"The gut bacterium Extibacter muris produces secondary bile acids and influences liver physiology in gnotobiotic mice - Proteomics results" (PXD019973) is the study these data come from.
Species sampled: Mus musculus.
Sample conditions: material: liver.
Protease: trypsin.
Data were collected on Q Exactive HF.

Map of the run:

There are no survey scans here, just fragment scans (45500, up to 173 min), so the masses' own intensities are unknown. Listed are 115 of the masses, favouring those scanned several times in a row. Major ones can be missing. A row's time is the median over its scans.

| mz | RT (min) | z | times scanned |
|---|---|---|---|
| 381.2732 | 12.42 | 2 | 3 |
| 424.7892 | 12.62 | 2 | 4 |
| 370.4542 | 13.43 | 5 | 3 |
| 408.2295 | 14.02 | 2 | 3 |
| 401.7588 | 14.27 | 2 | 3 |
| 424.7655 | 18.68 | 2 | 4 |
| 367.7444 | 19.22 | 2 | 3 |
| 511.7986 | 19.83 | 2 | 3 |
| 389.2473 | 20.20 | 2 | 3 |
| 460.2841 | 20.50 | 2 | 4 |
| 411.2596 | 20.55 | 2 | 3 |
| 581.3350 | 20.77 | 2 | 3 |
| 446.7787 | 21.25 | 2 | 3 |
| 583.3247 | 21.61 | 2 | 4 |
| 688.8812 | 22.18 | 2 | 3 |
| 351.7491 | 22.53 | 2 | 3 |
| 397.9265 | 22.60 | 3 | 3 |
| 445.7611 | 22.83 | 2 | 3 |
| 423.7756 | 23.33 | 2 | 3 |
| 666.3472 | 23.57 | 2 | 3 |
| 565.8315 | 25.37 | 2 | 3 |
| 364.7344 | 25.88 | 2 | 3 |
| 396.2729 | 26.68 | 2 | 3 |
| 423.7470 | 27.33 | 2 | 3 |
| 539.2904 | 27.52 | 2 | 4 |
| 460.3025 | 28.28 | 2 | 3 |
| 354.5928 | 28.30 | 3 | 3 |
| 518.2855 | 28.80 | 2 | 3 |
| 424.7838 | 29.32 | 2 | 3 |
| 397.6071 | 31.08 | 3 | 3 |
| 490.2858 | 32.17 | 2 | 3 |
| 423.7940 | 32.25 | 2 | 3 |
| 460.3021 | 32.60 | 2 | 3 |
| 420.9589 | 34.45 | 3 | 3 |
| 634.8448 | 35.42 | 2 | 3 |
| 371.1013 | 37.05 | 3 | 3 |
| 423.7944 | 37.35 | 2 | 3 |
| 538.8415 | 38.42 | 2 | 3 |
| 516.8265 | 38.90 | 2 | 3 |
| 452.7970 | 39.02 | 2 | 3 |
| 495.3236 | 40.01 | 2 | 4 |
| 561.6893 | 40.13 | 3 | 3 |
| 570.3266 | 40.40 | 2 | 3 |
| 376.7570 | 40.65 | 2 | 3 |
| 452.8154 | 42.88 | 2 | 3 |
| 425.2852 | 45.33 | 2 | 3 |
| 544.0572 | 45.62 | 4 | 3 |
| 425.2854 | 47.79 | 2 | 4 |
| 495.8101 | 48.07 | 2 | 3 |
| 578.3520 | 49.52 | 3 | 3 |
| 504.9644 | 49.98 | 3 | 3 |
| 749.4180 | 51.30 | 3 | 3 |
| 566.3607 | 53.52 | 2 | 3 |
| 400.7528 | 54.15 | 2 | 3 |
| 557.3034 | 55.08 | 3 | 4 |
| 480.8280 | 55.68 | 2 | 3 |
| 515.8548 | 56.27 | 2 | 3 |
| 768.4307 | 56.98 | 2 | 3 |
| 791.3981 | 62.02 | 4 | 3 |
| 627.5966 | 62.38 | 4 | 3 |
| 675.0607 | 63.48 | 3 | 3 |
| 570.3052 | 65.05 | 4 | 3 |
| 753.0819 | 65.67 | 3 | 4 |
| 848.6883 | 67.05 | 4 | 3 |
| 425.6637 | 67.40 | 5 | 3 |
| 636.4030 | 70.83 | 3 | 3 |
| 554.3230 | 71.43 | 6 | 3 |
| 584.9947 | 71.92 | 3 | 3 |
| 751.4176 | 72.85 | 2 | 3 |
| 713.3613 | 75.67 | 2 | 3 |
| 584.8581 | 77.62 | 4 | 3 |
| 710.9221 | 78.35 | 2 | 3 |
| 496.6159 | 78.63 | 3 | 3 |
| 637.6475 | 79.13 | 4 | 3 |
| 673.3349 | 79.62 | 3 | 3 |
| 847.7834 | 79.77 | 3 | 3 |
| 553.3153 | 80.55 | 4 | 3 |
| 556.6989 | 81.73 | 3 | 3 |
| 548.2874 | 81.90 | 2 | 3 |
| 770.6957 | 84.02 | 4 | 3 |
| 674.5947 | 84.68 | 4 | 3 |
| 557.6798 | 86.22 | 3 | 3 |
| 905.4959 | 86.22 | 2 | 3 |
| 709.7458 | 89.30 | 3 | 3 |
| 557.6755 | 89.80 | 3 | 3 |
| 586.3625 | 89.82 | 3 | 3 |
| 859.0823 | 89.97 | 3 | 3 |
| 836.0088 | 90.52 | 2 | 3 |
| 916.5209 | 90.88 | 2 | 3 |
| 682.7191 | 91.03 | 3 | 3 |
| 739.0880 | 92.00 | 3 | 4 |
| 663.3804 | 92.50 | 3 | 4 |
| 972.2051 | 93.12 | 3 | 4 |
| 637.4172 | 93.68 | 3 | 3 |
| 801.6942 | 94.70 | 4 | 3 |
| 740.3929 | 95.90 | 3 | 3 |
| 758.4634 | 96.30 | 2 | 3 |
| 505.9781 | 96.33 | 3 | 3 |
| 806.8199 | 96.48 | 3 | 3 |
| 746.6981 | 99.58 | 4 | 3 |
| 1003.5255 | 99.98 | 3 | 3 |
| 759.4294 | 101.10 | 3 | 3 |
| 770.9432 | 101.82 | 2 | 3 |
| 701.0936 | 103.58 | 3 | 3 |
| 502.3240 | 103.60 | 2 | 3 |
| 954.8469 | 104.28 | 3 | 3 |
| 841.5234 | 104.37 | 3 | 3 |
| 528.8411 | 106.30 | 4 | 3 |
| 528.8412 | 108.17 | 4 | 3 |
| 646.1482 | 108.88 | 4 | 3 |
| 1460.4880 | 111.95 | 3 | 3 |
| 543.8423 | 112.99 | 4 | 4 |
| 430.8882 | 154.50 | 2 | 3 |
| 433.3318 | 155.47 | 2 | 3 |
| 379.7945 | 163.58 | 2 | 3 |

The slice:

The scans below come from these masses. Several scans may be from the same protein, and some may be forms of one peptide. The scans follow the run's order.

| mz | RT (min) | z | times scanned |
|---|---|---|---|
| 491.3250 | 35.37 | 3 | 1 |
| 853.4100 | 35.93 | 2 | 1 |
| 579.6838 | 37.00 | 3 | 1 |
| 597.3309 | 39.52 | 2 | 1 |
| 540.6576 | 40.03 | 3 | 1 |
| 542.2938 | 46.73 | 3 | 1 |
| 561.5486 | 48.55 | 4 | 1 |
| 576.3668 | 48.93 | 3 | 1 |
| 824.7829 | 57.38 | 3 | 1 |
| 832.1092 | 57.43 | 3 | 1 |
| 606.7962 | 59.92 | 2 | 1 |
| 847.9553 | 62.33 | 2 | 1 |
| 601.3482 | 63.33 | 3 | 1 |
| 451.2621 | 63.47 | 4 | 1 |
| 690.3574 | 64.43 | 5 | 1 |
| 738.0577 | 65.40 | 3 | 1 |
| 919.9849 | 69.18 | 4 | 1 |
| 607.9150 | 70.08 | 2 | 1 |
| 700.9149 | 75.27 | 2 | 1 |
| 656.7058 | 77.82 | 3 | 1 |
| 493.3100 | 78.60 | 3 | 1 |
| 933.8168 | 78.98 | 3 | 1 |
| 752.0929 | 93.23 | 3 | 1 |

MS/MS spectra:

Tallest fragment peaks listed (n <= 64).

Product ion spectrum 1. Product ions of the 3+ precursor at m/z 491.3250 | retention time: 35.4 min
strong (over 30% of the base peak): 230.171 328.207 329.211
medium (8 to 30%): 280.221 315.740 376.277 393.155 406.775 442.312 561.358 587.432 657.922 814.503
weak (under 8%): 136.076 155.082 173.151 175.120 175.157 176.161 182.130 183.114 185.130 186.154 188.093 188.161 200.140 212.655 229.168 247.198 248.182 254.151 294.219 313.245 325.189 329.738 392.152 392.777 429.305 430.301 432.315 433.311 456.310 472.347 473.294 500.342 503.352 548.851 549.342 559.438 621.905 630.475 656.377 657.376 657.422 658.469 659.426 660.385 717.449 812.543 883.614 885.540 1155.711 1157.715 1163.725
First choice: (tmt)-K(tmt)APGVANK(tmt)
Posterior probability: 0.99
Competing matches: none found
Peak labels: 376.28 is y1, 561.36 is y3, 717.45 is y5, 814.50 is y6, 885.54 is y7, 587.43 is b1, 294.22 is b1²⁺, 658.47 is b2, 329.74 is b2²⁺, 812.54 is b4, 406.78 is b4²⁺, 456.31 is b5²⁺, 548.85 is b7²⁺, 473.29 is y2-NH3, 559.44 is a1, 630.48 is a2, 254.15 is int(PGV), 325.19 is int(APGV), 230.17 is tag ion

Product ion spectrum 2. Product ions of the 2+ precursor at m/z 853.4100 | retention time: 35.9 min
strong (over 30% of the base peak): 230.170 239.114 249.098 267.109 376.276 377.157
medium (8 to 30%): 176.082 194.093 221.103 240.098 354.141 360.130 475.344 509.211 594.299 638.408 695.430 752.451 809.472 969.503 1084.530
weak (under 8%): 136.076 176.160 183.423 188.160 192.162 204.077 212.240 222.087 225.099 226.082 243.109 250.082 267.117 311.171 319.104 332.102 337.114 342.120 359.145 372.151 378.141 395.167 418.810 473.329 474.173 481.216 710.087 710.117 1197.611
First choice: HEQNIDC(cam)GGGYVK(tmt)
Posterior probability: 0.99
Competing matches: none found
Peak labels: 376.28 is y1, 475.34 is y2, 638.41 is y3, 695.43 is y4, 752.45 is y5, 809.47 is y6, 969.50 is y7, 1084.53 is y8, 1197.61 is y9, 267.11 is b2, 395.17 is b3, 509.21 is b4, 249.10 is b2-H2O, 377.16 is b3-H2O, 378.14 is b3-NH3, 239.11 is a2, 481.22 is a4, 243.11 is int(QN), 332.10 is int(C(cam)GGG), 354.14 is int(EQN-H2O), 372.15 is int(EQN), 136.08 is Y immonium, 230.17 is tag ion

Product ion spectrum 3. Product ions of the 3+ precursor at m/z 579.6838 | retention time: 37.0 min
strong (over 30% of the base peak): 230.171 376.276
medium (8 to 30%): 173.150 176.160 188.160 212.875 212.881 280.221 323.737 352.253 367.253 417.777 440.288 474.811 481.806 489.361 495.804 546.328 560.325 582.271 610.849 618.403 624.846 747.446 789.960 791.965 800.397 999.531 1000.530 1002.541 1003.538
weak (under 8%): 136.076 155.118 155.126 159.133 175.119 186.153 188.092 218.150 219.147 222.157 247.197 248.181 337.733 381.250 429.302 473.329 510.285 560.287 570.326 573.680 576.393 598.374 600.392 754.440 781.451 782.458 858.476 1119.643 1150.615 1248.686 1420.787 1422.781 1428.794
First choice: (tmt)-K(tmt)SSTQEEIK(tmt)
Posterior probability: 0.99
Competing matches: none found
Peak labels: 376.28 is y1, 489.36 is y2, 618.40 is y3, 747.45 is y4, 1150.62 is y8, 337.73 is b2²⁺, 381.25 is b3²⁺, 495.80 is b5²⁺, 1119.64 is b6, 560.33 is b6²⁺, 1248.69 is b7, 624.85 is b7²⁺, 600.39 is y3-H2O, 858.48 is y5-NH3, 573.68 is precursor-H2O³⁺, 230.17 is tag ion

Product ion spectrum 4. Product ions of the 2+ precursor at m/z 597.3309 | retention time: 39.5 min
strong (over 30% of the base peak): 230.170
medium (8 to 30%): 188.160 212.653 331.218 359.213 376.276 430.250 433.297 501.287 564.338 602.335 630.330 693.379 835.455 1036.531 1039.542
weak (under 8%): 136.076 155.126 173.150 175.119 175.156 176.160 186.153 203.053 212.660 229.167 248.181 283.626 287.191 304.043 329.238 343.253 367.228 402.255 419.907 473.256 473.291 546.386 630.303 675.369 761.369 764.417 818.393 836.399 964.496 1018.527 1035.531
First choice: (tmt)-EAAEMGK(tmt)
Posterior probability: 0.99
Competing matches: none found
Peak labels: 376.28 is y1, 433.30 is y2, 564.34 is y3, 693.38 is y4, 764.42 is y5, 835.46 is y6, 359.21 is b1, 430.25 is b2, 501.29 is b3, 630.33 is b4, 761.37 is b5, 818.39 is b6, 675.37 is y4-H2O, 331.22 is a1, 402.26 is a2, 473.29 is a3, 602.34 is a4, 230.17 is tag ion

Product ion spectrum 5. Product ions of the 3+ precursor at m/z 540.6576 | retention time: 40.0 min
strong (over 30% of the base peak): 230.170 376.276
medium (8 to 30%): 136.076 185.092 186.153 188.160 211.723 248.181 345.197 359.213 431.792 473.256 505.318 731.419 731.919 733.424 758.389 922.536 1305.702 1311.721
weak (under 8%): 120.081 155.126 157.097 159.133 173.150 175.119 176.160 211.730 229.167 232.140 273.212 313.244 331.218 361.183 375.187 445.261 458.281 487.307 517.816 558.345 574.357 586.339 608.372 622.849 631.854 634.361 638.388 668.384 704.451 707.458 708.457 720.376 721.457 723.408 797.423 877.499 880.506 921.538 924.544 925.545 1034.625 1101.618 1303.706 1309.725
First choice: (tmt)-ENIGK(tmt)EDK(tmt)
Posterior probability: 0.75
Competing matches: (tmt)-ENIGK(tmt)DEK(tmt) (confidence 0.15)
The peaks leave doubt about the order of one residue pair.
Peak labels for the first candidate: 376.28 is y1, 1034.63 is y5, 517.82 is y5²⁺, 574.36 is y6²⁺, 359.21 is b1, 473.26 is b2, 586.34 is b3, 622.85 is b7²⁺, 331.22 is a1, 445.26 is a2, 558.35 is a3, 230.17 is tag ion

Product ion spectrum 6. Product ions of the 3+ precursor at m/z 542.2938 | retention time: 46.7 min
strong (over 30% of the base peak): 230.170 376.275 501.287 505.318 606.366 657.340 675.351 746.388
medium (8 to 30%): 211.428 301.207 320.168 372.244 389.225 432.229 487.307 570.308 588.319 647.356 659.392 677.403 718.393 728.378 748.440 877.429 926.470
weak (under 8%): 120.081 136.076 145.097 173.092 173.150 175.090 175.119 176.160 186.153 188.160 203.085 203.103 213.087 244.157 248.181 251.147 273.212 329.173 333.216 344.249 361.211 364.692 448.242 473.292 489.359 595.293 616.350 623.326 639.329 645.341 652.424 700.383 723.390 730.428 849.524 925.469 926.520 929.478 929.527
First choice: (tmt)-AAESSAMAATEK(tmt)
Posterior probability: 0.99
Competing matches: none found
Peak labels: 376.28 is y1, 505.32 is y2, 606.37 is y3, 677.40 is y4, 748.44 is y5, 301.21 is b1, 372.24 is b2, 501.29 is b3, 588.32 is b4, 675.35 is b5, 746.39 is b6, 877.43 is b7, 487.31 is y2-H2O, 244.16 is y2-H2O²⁺, 659.39 is y4-H2O, 730.43 is y5-H2O, 570.31 is b4-H2O, 657.34 is b5-H2O, 728.38 is b6-H2O, 273.21 is a1, 344.25 is a2, 473.29 is a3, 647.36 is a5, 718.39 is a6, 145.10 is int(AT-CO), 173.09 is int(AT), 175.09 is int(AM-CO), 203.09 is int(AM), 230.17 is tag ion

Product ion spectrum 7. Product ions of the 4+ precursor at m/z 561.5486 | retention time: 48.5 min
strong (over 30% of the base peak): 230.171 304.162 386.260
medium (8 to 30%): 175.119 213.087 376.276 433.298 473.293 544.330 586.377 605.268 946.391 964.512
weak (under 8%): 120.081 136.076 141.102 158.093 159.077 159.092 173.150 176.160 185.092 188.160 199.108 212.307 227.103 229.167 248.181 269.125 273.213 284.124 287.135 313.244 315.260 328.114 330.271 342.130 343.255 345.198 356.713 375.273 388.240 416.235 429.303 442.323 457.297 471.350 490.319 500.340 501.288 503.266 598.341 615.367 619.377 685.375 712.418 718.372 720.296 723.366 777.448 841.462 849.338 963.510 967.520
First choice: IK(tmt)DPDAAK(tmt)PEDWDER
Posterior probability: 0.99
Competing matches: none found
Peak labels: 175.12 is y1, 304.16 is y2, 605.27 is y4, 720.30 is y5, 849.34 is y6, 946.39 is y7, 723.37 is y10²⁺, 471.35 is b2, 586.38 is b3, 158.09 is y1-NH3, 287.14 is y2-NH3, 284.12 is int(PDA), 328.11 is int(DPD), 342.13 is int(PED), 500.34 is int(AAK(tmt)), 615.37 is int(DAAK(tmt)), 685.38 is int(K(tmt)DPD), 712.42 is int(PDAAK(tmt)), 159.09 is W immonium, 230.17 is tag ion

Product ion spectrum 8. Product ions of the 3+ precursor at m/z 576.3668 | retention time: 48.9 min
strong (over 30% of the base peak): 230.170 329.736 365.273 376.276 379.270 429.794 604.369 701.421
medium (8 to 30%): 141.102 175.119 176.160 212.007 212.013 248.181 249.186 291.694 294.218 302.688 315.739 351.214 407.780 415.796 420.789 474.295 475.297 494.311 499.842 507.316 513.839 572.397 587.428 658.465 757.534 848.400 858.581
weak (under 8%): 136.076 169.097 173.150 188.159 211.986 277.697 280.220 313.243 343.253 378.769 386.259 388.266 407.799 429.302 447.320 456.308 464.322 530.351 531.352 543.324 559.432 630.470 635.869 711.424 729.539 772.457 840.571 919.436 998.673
First choice: (tmt)-K(tmt)AVTPAPPMK(tmt)
Posterior probability: 0.99
Competing matches: none found
Peak labels: 376.28 is y1, 507.32 is y2, 604.37 is y3, 302.69 is y3²⁺, 701.42 is y4, 351.21 is y4²⁺, 772.46 is y5, 587.43 is b1, 294.22 is b1²⁺, 658.47 is b2, 329.74 is b2²⁺, 757.53 is b3, 379.27 is b3²⁺, 858.58 is b4, 429.79 is b4²⁺, 513.84 is b6²⁺, 840.57 is b4-H2O, 420.79 is b4-H2O²⁺, 559.43 is a1, 630.47 is a2, 729.54 is a3, 141.10 is int(PA-CO), 169.10 is int(PA), 230.17 is tag ion

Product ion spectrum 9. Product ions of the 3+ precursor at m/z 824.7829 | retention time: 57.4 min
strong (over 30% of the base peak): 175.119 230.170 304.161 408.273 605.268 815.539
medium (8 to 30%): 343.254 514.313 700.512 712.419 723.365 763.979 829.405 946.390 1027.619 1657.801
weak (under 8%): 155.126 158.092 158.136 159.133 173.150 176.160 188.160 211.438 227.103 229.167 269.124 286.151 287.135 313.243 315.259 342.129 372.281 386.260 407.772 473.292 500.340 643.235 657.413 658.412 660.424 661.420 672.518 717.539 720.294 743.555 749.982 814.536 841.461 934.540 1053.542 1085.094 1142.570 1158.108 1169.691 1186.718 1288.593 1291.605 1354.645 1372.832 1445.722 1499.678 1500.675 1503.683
Against scan 7, this peptide measures about 229.16 Da heavier. Recurring here: scan 7's y1, y2, y4, y5, y7 and y10²⁺. Shifted by that mass: scan 7's b2 to 700.51, b3 to 815.54.
First choice: (tmt)-IK(tmt)DPDAAK(tmt)PEDWDER
Posterior probability: 0.99
Competing matches: none found
Peak labels: 175.12 is y1, 304.16 is y2, 605.27 is y4, 720.29 is y5, 946.39 is y7, 1445.72 is y10, 723.37 is y10²⁺, 1657.80 is y12, 829.41 is y12²⁺, 343.25 is b1, 700.51 is b2, 815.54 is b3, 408.27 is b3²⁺, 1027.62 is b5, 514.31 is b5²⁺, 1169.69 is b7, 763.98 is b8²⁺, 934.54 is b11²⁺, 1085.09 is b13²⁺, 158.09 is y1-NH3, 286.15 is y2-H2O, 287.14 is y2-NH3, 315.26 is a1, 672.52 is a2, 227.10 is int(PE), 342.13 is int(PED), 473.29 is int(K(tmt)D), 500.34 is int(AAK(tmt)), 643.24 is int(PEDWD), 712.42 is int(PDAAK(tmt)), 230.17 is tag ion

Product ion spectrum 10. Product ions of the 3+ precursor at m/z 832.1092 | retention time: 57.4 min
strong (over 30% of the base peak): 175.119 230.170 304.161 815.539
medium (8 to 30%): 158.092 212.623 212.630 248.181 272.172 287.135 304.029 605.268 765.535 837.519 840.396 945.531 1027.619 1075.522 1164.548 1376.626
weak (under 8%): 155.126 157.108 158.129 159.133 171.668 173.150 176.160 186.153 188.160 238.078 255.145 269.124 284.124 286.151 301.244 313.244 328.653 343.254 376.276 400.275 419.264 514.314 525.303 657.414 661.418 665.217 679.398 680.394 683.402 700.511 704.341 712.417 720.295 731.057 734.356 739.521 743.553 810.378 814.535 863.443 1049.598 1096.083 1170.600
Against scan 9, this peptide measures about 21.98 Da heavier. The peaks in common include scan 9's b2, b3, b5, b5²⁺, y1, y2, y4 and y5. Moved by the same mass, divided by the ion's charge: scan 9's b11²⁺ to 945.53, b13²⁺ to 1096.08, y10²⁺ to 734.36, y12²⁺ to 840.40.
First choice: (tmt)-IK(tmt)DPDAAK(tmt)PEDWDER, carrying a sodium ion in place of a proton (+21.982 Da) at an undetermined site
Posterior probability: 0.90
Competing matches: none found
Peak labels: 175.12 is y1, 304.16 is y2, 605.27 is y4, 720.30 is y5, 734.36 is y10²⁺, 840.40 is y12²⁺, 343.25 is b1, 700.51 is b2, 815.54 is b3, 1027.62 is b5, 514.31 is b5²⁺, 945.53 is b11²⁺, 1096.08 is b13²⁺, 157.11 is y1-H2O, 158.09 is y1-NH3, 286.15 is y2-H2O, 287.14 is y2-NH3, 284.12 is int(PDA), 665.22 is int(PE(na)DWD), 712.42 is int(PDAAK(tmt)), 230.17 is tag ion

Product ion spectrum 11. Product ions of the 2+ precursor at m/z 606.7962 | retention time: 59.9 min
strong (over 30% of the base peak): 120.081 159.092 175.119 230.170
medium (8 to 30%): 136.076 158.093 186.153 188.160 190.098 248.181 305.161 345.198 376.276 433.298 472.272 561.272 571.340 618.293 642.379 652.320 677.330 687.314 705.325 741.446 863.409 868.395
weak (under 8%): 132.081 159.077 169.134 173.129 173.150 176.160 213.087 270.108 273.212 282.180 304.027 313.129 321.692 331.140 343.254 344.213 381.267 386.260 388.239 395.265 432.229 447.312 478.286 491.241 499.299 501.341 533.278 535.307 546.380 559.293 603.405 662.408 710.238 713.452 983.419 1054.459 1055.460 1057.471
First choice: (tmt)-DSEGSWFR
Posterior probability: 0.99
Competing matches: none found
Peak labels: 175.12 is y1, 652.32 is y5, 868.40 is y7, 345.20 is b1, 432.23 is b2, 561.27 is b3, 618.29 is b4, 705.33 is b5, 158.09 is y1-NH3, 305.16 is y2-NH3, 491.24 is y3-NH3, 687.31 is b5-H2O, 533.28 is a3, 677.33 is a5, 313.13 is int(GSW-H2O), 331.14 is int(GSW), 120.08 is F immonium, 159.09 is W immonium, 230.17 is tag ion

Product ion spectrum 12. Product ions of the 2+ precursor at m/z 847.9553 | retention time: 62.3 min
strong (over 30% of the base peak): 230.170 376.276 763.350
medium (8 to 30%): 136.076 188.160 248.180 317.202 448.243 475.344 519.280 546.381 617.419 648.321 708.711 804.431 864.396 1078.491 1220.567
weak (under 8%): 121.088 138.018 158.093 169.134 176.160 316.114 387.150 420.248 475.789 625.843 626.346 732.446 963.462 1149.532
First choice: (tmt)-SMAEDTVDAAVK(tmt)
Posterior probability: 0.99
Competing matches: none found
Peak labels: 376.28 is y1, 475.34 is y2, 546.38 is y3, 617.42 is y4, 732.45 is y5, 317.20 is b1, 448.24 is b2, 519.28 is b3, 648.32 is b4, 763.35 is b5, 864.40 is b6, 963.46 is b7, 1078.49 is b8, 1149.53 is b9, 1220.57 is b10, 420.25 is a2, 316.11 is int(AED), 230.17 is tag ion

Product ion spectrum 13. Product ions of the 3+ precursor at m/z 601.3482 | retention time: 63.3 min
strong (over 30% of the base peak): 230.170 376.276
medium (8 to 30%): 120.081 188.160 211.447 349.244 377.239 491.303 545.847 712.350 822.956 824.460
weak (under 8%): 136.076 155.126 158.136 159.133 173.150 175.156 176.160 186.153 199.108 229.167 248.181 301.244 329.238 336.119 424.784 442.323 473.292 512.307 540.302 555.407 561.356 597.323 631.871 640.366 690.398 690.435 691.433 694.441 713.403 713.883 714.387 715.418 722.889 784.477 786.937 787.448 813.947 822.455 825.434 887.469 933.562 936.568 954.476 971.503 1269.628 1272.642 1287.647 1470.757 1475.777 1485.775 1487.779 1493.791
First choice: (tmt)-FYGDLEK(tmt)DK(tmt)
Posterior probability: 0.99
Competing matches: none found
Peak labels: 376.28 is y1, 491.30 is y2, 424.78 is y3²⁺, 545.85 is y5²⁺, 631.87 is y7²⁺, 713.40 is y8²⁺, 377.24 is b1, 540.30 is b2, 597.32 is b3, 712.35 is b4, 825.43 is b5, 954.48 is b6, 713.88 is b8²⁺, 473.29 is y2-H2O, 349.24 is a1, 512.31 is a2, 336.12 is int(YGD), 715.42 is int(DLEK(tmt)), 120.08 is F immonium, 136.08 is Y immonium, 230.17 is tag ion, 714.39 is b8²⁺+i

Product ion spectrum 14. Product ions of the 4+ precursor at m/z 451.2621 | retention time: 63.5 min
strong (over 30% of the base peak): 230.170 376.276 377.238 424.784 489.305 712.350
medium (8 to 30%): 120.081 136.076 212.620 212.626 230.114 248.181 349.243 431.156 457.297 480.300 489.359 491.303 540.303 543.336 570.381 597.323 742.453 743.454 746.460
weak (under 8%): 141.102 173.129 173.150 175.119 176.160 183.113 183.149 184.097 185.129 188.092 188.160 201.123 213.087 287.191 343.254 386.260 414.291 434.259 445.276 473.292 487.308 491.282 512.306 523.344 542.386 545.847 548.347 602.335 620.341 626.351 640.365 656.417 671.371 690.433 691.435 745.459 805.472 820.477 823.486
The same neutral mass as scan 13, at another charge and at about the same time. Shared peaks include that scan's b1, b2, b3, b4, y1, y2, y3²⁺ and y5²⁺.
First choice: (tmt)-FYGDLEK(tmt)DK(tmt)
Posterior probability: 0.99
Competing matches: none found
Peak labels: 376.28 is y1, 491.30 is y2, 424.78 is y3²⁺, 489.31 is y4²⁺, 545.85 is y5²⁺, 377.24 is b1, 540.30 is b2, 597.32 is b3, 712.35 is b4, 473.29 is y2-H2O, 480.30 is y4-H2O²⁺, 349.24 is a1, 512.31 is a2, 487.31 is int(EK(tmt)), 602.34 is int(EK(tmt)D), 120.08 is F immonium, 136.08 is Y immonium, 230.17 is tag ion

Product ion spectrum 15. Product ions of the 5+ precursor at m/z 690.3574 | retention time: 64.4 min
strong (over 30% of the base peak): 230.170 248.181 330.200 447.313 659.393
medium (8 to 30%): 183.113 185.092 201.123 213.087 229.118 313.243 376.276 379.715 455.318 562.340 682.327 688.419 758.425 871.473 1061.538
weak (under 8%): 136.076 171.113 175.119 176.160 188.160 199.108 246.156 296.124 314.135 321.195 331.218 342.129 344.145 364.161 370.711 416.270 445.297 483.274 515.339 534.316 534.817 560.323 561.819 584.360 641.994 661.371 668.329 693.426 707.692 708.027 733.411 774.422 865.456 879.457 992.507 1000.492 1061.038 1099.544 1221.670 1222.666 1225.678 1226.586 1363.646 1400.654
First choice: IDDPTDSK(tmt)PEDWDK(tmt)PEHIPDPDAK(tmt)
Posterior probability: 0.90
Competing matches: none found
Peak labels: 376.28 is y1, 447.31 is y2, 562.34 is y3, 659.39 is y4, 330.20 is y4²⁺, 774.42 is y5, 871.47 is y6, 229.12 is b2, 344.15 is b3, 1099.54 is b15²⁺, 321.20 is y4-H2O²⁺, 201.12 is a2, 171.11 is int(PT-CO), 185.09 is int(DP-CO), 199.11 is int(PT), 213.09 is int(DP), 296.12 is int(DPT-H2O), 314.14 is int(DPT), 342.13 is int(PED), 364.16 is int(PEH), 445.30 is int(SK(tmt)), 455.32 is int(K(tmt)P), 560.32 is int(DSK(tmt)), 584.36 is int(K(tmt)PE), 661.37 is int(TDSK(tmt)), 758.43 is int(PTDSK(tmt)), 1000.49 is int(PEDWDK(tmt)), 230.17 is tag ion

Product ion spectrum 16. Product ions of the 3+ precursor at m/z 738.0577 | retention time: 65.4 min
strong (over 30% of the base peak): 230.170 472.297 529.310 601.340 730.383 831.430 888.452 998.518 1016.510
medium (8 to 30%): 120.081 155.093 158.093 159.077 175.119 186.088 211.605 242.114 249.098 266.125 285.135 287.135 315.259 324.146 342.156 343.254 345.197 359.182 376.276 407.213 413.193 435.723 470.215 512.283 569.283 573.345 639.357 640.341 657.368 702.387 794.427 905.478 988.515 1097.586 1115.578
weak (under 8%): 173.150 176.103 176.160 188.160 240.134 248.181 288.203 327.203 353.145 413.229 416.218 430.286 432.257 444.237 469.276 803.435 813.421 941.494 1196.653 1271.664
First choice: (tmt)-LEEETGQVVGFHQPGSIR
Posterior probability: 0.99
Competing matches: none found
Peak labels: 175.12 is y1, 288.20 is y2, 432.26 is y4, 529.31 is y5, 657.37 is y6, 794.43 is y7, 941.49 is y8, 998.52 is y9, 1097.59 is y10, 1196.65 is y11, 343.25 is b1, 472.30 is b2, 601.34 is b3, 730.38 is b4, 831.43 is b5, 888.45 is b6, 1016.51 is b7, 1115.58 is b8, 1271.66 is b10, 158.09 is y1-NH3, 512.28 is y5-NH3, 639.36 is y6-H2O, 640.34 is y6-NH3, 813.42 is b5-H2O, 315.26 is a1, 573.35 is a3, 702.39 is a4, 803.44 is a5, 988.52 is a7, 159.08 is int(TG), 186.09 is int(GQ), 242.11 is int(PGS), 266.13 is int(HQ), 285.14 is int(FH), 287.14 is int(TGQ), 327.20 is int(QVV), 342.16 is int(GFH), 413.19 is int(FHQ), 470.22 is int(GFHQ), 120.08 is F immonium, 230.17 is tag ion

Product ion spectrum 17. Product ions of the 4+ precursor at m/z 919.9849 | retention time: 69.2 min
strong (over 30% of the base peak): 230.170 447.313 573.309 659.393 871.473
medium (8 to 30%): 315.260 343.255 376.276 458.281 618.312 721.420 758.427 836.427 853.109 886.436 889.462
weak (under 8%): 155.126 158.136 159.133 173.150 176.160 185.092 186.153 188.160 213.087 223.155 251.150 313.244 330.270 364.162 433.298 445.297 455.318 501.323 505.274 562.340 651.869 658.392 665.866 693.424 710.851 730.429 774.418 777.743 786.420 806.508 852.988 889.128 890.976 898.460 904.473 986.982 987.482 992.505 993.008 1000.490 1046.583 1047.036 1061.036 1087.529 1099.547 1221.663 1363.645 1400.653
Compared with scan 15, this peptide measures about 229.16 Da heavier. Recurring here: scan 15's y1, y2, y3, y4, y5 and y6. Shifted by that mass: that scan's b2 to 458.28, b3 to 573.31.
First choice: (tmt)-IDDPTDSK(tmt)PEDWDK(tmt)PEHIPDPDAK(tmt)
Posterior probability: 0.99
Competing matches: none found
Peak labels: 376.28 is y1, 447.31 is y2, 562.34 is y3, 659.39 is y4, 774.42 is y5, 871.47 is y6, 852.99 is y11²⁺, 343.26 is b1, 458.28 is b2, 573.31 is b3, 886.44 is b6, 665.87 is b8²⁺, 836.43 is b11²⁺, 986.98 is b13²⁺, 898.46 is b17³⁺, 315.26 is a1, 185.09 is int(DP-CO), 213.09 is int(DP), 223.16 is int(HI-CO), 251.15 is int(HI), 364.16 is int(PEH), 445.30 is int(SK(tmt)), 455.32 is int(K(tmt)P), 721.42 is int(K(tmt)PEH), 758.43 is int(PTDSK(tmt)), 1000.49 is int(PEDWDK(tmt)), 230.17 is tag ion, 987.48 is b13²⁺+i

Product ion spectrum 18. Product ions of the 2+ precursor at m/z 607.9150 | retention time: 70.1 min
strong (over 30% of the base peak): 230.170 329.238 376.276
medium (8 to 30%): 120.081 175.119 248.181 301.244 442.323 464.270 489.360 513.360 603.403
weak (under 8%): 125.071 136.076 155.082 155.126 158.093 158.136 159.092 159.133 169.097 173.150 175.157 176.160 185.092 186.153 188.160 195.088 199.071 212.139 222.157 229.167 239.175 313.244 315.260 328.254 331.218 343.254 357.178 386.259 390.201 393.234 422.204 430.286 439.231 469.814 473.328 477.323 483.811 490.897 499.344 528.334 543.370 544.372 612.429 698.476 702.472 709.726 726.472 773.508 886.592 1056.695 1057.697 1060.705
First choice: (tmt)-VIAVNLK(tmt)
Posterior probability: 0.99
Competing matches: none found
Peak labels: 376.28 is y1, 489.36 is y2, 603.40 is y3, 702.47 is y4, 773.51 is y5, 886.59 is y6, 329.24 is b1, 442.32 is b2, 513.36 is b3, 612.43 is b4, 726.47 is b5, 301.24 is a1, 698.48 is a5, 230.17 is tag ion

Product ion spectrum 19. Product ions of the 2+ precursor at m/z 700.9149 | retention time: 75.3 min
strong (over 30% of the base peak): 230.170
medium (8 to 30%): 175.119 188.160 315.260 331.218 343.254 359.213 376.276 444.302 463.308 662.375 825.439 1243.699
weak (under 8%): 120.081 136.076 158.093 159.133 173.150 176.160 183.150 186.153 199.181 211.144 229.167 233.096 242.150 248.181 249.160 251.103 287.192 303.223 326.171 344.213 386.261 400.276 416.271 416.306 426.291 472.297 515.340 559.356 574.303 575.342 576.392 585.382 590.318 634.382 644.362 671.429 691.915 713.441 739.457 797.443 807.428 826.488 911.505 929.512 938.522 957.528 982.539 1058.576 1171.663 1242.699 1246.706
First choice: (tmt)-LTMSYLSK(tmt)
Posterior probability: 0.99
Competing matches: none found
Peak labels: 376.28 is y1, 463.31 is y2, 576.39 is y3, 739.46 is y4, 826.49 is y5, 957.53 is y6, 1058.58 is y7, 343.25 is b1, 444.30 is b2, 575.34 is b3, 662.38 is b4, 825.44 is b5, 938.52 is b6, 426.29 is b2-H2O, 644.36 is b4-H2O, 807.43 is b5-H2O, 315.26 is a1, 416.31 is a2, 634.38 is a4, 797.44 is a5, 691.92 is precursor-H2O²⁺, 136.08 is Y immonium, 230.17 is tag ion

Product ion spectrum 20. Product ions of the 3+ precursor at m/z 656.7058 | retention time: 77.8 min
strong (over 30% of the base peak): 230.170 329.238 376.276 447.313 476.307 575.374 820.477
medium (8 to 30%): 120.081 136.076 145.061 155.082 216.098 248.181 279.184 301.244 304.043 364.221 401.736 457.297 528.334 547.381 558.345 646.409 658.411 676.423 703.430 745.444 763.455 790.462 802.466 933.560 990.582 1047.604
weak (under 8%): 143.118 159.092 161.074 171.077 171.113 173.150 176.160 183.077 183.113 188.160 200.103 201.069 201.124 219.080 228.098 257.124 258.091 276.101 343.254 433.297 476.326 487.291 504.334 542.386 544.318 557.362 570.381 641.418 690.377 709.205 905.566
First choice: (tmt)-VFVTSGLGGMSGAQAK(tmt)
Posterior probability: 0.99
Competing matches: none found
Peak labels: 376.28 is y1, 447.31 is y2, 646.41 is y4, 703.43 is y5, 790.46 is y6, 329.24 is b1, 476.31 is b2, 575.37 is b3, 676.42 is b4, 763.46 is b5, 820.48 is b6, 933.56 is b7, 990.58 is b8, 1047.60 is b9, 558.35 is y3-NH3, 557.36 is b3-H2O, 658.41 is b4-H2O, 745.44 is b5-H2O, 802.47 is b6-H2O, 301.24 is a1, 547.38 is a3, 905.57 is a7, 143.12 is int(GL-CO), 145.06 is int(SG), 171.11 is int(GL), 183.11 is int(VT-H2O), 200.10 is int(AQ), 201.07 is int(MS-H2O), 201.12 is int(VT), 216.10 is int(SGA), 219.08 is int(MS), 257.12 is int(GAQ), 258.09 is int(GMS-H2O), 276.10 is int(GMS), 120.08 is F immonium, 230.17 is tag ion

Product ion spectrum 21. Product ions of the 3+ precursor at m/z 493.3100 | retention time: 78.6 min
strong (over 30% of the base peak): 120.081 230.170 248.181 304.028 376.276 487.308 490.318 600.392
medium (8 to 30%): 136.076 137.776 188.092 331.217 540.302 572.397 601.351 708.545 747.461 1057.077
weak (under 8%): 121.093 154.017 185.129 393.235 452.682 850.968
First choice: (tmt)-TVGLFLQGGK(tmt)
Posterior probability: 0.95
Competing matches: none found
Peak labels: 376.28 is y1, 490.32 is y3, 331.22 is b1, 487.31 is b3, 600.39 is b4, 747.46 is b5, 601.35 is y4-NH3, 572.40 is a4, 120.08 is F immonium, 230.17 is tag ion

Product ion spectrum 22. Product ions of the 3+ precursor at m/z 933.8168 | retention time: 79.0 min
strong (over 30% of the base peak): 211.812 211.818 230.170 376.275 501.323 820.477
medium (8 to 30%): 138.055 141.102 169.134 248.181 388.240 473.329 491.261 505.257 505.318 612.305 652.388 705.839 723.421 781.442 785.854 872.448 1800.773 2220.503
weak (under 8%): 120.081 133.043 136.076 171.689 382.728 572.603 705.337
First choice: (tmt)-GTLPNC(cam)HVDGEC(cam)PVLVPAFEK(tmt) isolated at M+2
Posterior probability: 0.99
Competing matches: none found
Peak labels: 376.28 is y1, 505.32 is y2, 652.39 is y3, 723.42 is y4, 820.48 is y5, 388.24 is b2, 501.32 is b3, 872.45 is b6, 505.26 is b7²⁺, 612.31 is b9²⁺, 705.34 is b11²⁺, 473.33 is a3, 120.08 is F immonium, 133.04 is C(cam) immonium, 230.17 is tag ion, 705.84 is b11²⁺+i

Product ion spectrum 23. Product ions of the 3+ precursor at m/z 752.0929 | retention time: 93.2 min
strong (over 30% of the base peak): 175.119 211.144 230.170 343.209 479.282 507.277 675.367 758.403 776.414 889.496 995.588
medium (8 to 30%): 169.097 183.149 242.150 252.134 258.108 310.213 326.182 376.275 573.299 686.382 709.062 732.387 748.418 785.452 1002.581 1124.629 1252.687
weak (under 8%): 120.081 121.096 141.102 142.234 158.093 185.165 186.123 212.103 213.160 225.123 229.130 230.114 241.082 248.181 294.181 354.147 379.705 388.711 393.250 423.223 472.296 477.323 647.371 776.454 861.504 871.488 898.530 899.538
First choice: (tmt)-NYPATIIQEPLVLTEPAR
Posterior probability: 0.99
Competing matches: none found
Peak labels: 175.12 is y1, 343.21 is y3, 573.30 is y5, 686.38 is y6, 785.45 is y7, 898.53 is y8, 995.59 is y9, 1124.63 is y10, 1252.69 is y11, 507.28 is b2, 675.37 is b4, 776.41 is b5, 889.50 is b6, 1002.58 is b7, 158.09 is y1-NH3, 229.13 is y2-NH3, 326.18 is y3-NH3, 758.40 is b5-H2O, 871.49 is b6-H2O, 479.28 is a2, 647.37 is a4, 748.42 is a5, 861.50 is a6, 141.10 is int(PA-CO), 169.10 is int(PA), 183.15 is int(PL-CO), 185.17 is int(LV-CO), 211.14 is int(PL), 213.16 is int(LV), 230.11 is int(QE-CO), 242.15 is int(IQ), 258.11 is int(QE), 310.21 is int(PLV), 230.17 is tag ion

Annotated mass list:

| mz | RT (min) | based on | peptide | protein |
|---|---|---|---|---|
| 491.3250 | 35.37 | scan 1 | (tmt)-K(tmt)APGVANK(tmt) | Cxadr |
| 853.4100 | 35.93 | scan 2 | HEQNIDC(cam)GGGYVK(tmt) | Calr |
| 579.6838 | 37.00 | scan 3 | (tmt)-K(tmt)SSTQEEIK(tmt) | Cfl2 |
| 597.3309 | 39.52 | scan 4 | (tmt)-EAAEMGK(tmt) | Eef1a1 (or a close relative) |
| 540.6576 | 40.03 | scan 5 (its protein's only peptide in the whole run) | (tmt)-ENIGK(tmt)EDK(tmt) (uncertain) | Poln, if the peptide is right (rests on one peptide) |
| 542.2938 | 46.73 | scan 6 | (tmt)-AAESSAMAATEK(tmt) | Ndufa7 |
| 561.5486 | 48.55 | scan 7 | IK(tmt)DPDAAK(tmt)PEDWDER | Calr |
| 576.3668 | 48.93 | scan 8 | (tmt)-K(tmt)AVTPAPPMK(tmt) | Ndufa7 |
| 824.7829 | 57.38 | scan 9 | (tmt)-IK(tmt)DPDAAK(tmt)PEDWDER | Calr |
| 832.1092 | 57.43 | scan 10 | (tmt)-IK(tmt)DPDAAK(tmt)PEDWDER with a sodium ion in place of a proton (+21.982 Da) (unlocalised) | Calr |
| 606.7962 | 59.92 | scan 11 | (tmt)-DSEGSWFR | Nipsnap1 |
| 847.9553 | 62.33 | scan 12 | (tmt)-SMAEDTVDAAVK(tmt) | Gpd2 |
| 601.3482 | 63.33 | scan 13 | (tmt)-FYGDLEK(tmt)DK(tmt) | Calr |
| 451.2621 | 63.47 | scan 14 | (tmt)-FYGDLEK(tmt)DK(tmt) | Calr |
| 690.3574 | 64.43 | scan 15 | IDDPTDSK(tmt)PEDWDK(tmt)PEHIPDPDAK(tmt) | Calr |
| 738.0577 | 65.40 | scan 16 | (tmt)-LEEETGQVVGFHQPGSIR | Dmgdh |
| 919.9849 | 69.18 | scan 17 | (tmt)-IDDPTDSK(tmt)PEDWDK(tmt)PEHIPDPDAK(tmt) | Calr |
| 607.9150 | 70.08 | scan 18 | (tmt)-VIAVNLK(tmt) | Hsd17b8 |
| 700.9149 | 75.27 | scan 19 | (tmt)-LTMSYLSK(tmt) | Uroc1 |
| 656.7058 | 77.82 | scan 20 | (tmt)-VFVTSGLGGMSGAQAK(tmt) | Uroc1 |
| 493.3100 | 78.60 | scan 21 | (tmt)-TVGLFLQGGK(tmt) | Gpd2 |
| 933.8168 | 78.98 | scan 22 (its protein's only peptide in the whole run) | (tmt)-GTLPNC(cam)HVDGEC(cam)PVLVPAFEK(tmt) isolated at M+2 | Mtus1 (rests on one peptide) |
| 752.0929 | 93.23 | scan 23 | (tmt)-NYPATIIQEPLVLTEPAR | Dmgdh |

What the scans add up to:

- Scans 2, 7, 9, 10, 13, 14, 15 and 17: 4 peptides of Calreticulin (Calr, P14211). These scans cover residues 56-64, 99-111, 208-222 and 225-248 of its 416 residues.
- Scans 6 and 8: 2 peptides of NADH dehydrogenase [ubiquinone] 1 alpha subcomplex subunit 7 (Ndufa7, Q9Z1P6). These scans cover residues 81-102 of its 113 residues.
- Scans 12 and 21: 2 peptides of Glycerol-3-phosphate dehydrogenase, mitochondrial (Gpd2, Q64521). These scans cover residues 442-453 and 464-473 of its 727 residues.
- Scans 16 and 23: 2 peptides of Dimethylglycine dehydrogenase, mitochondrial (Dmgdh, Q9DBT9). These scans cover residues 112-129 and 830-847 of its 869 residues.
- Scans 19 and 20: 2 peptides of Urocanate hydratase (Uroc1, Q8VC12). These scans cover residues 140-147 and 243-258 of its 676 residues.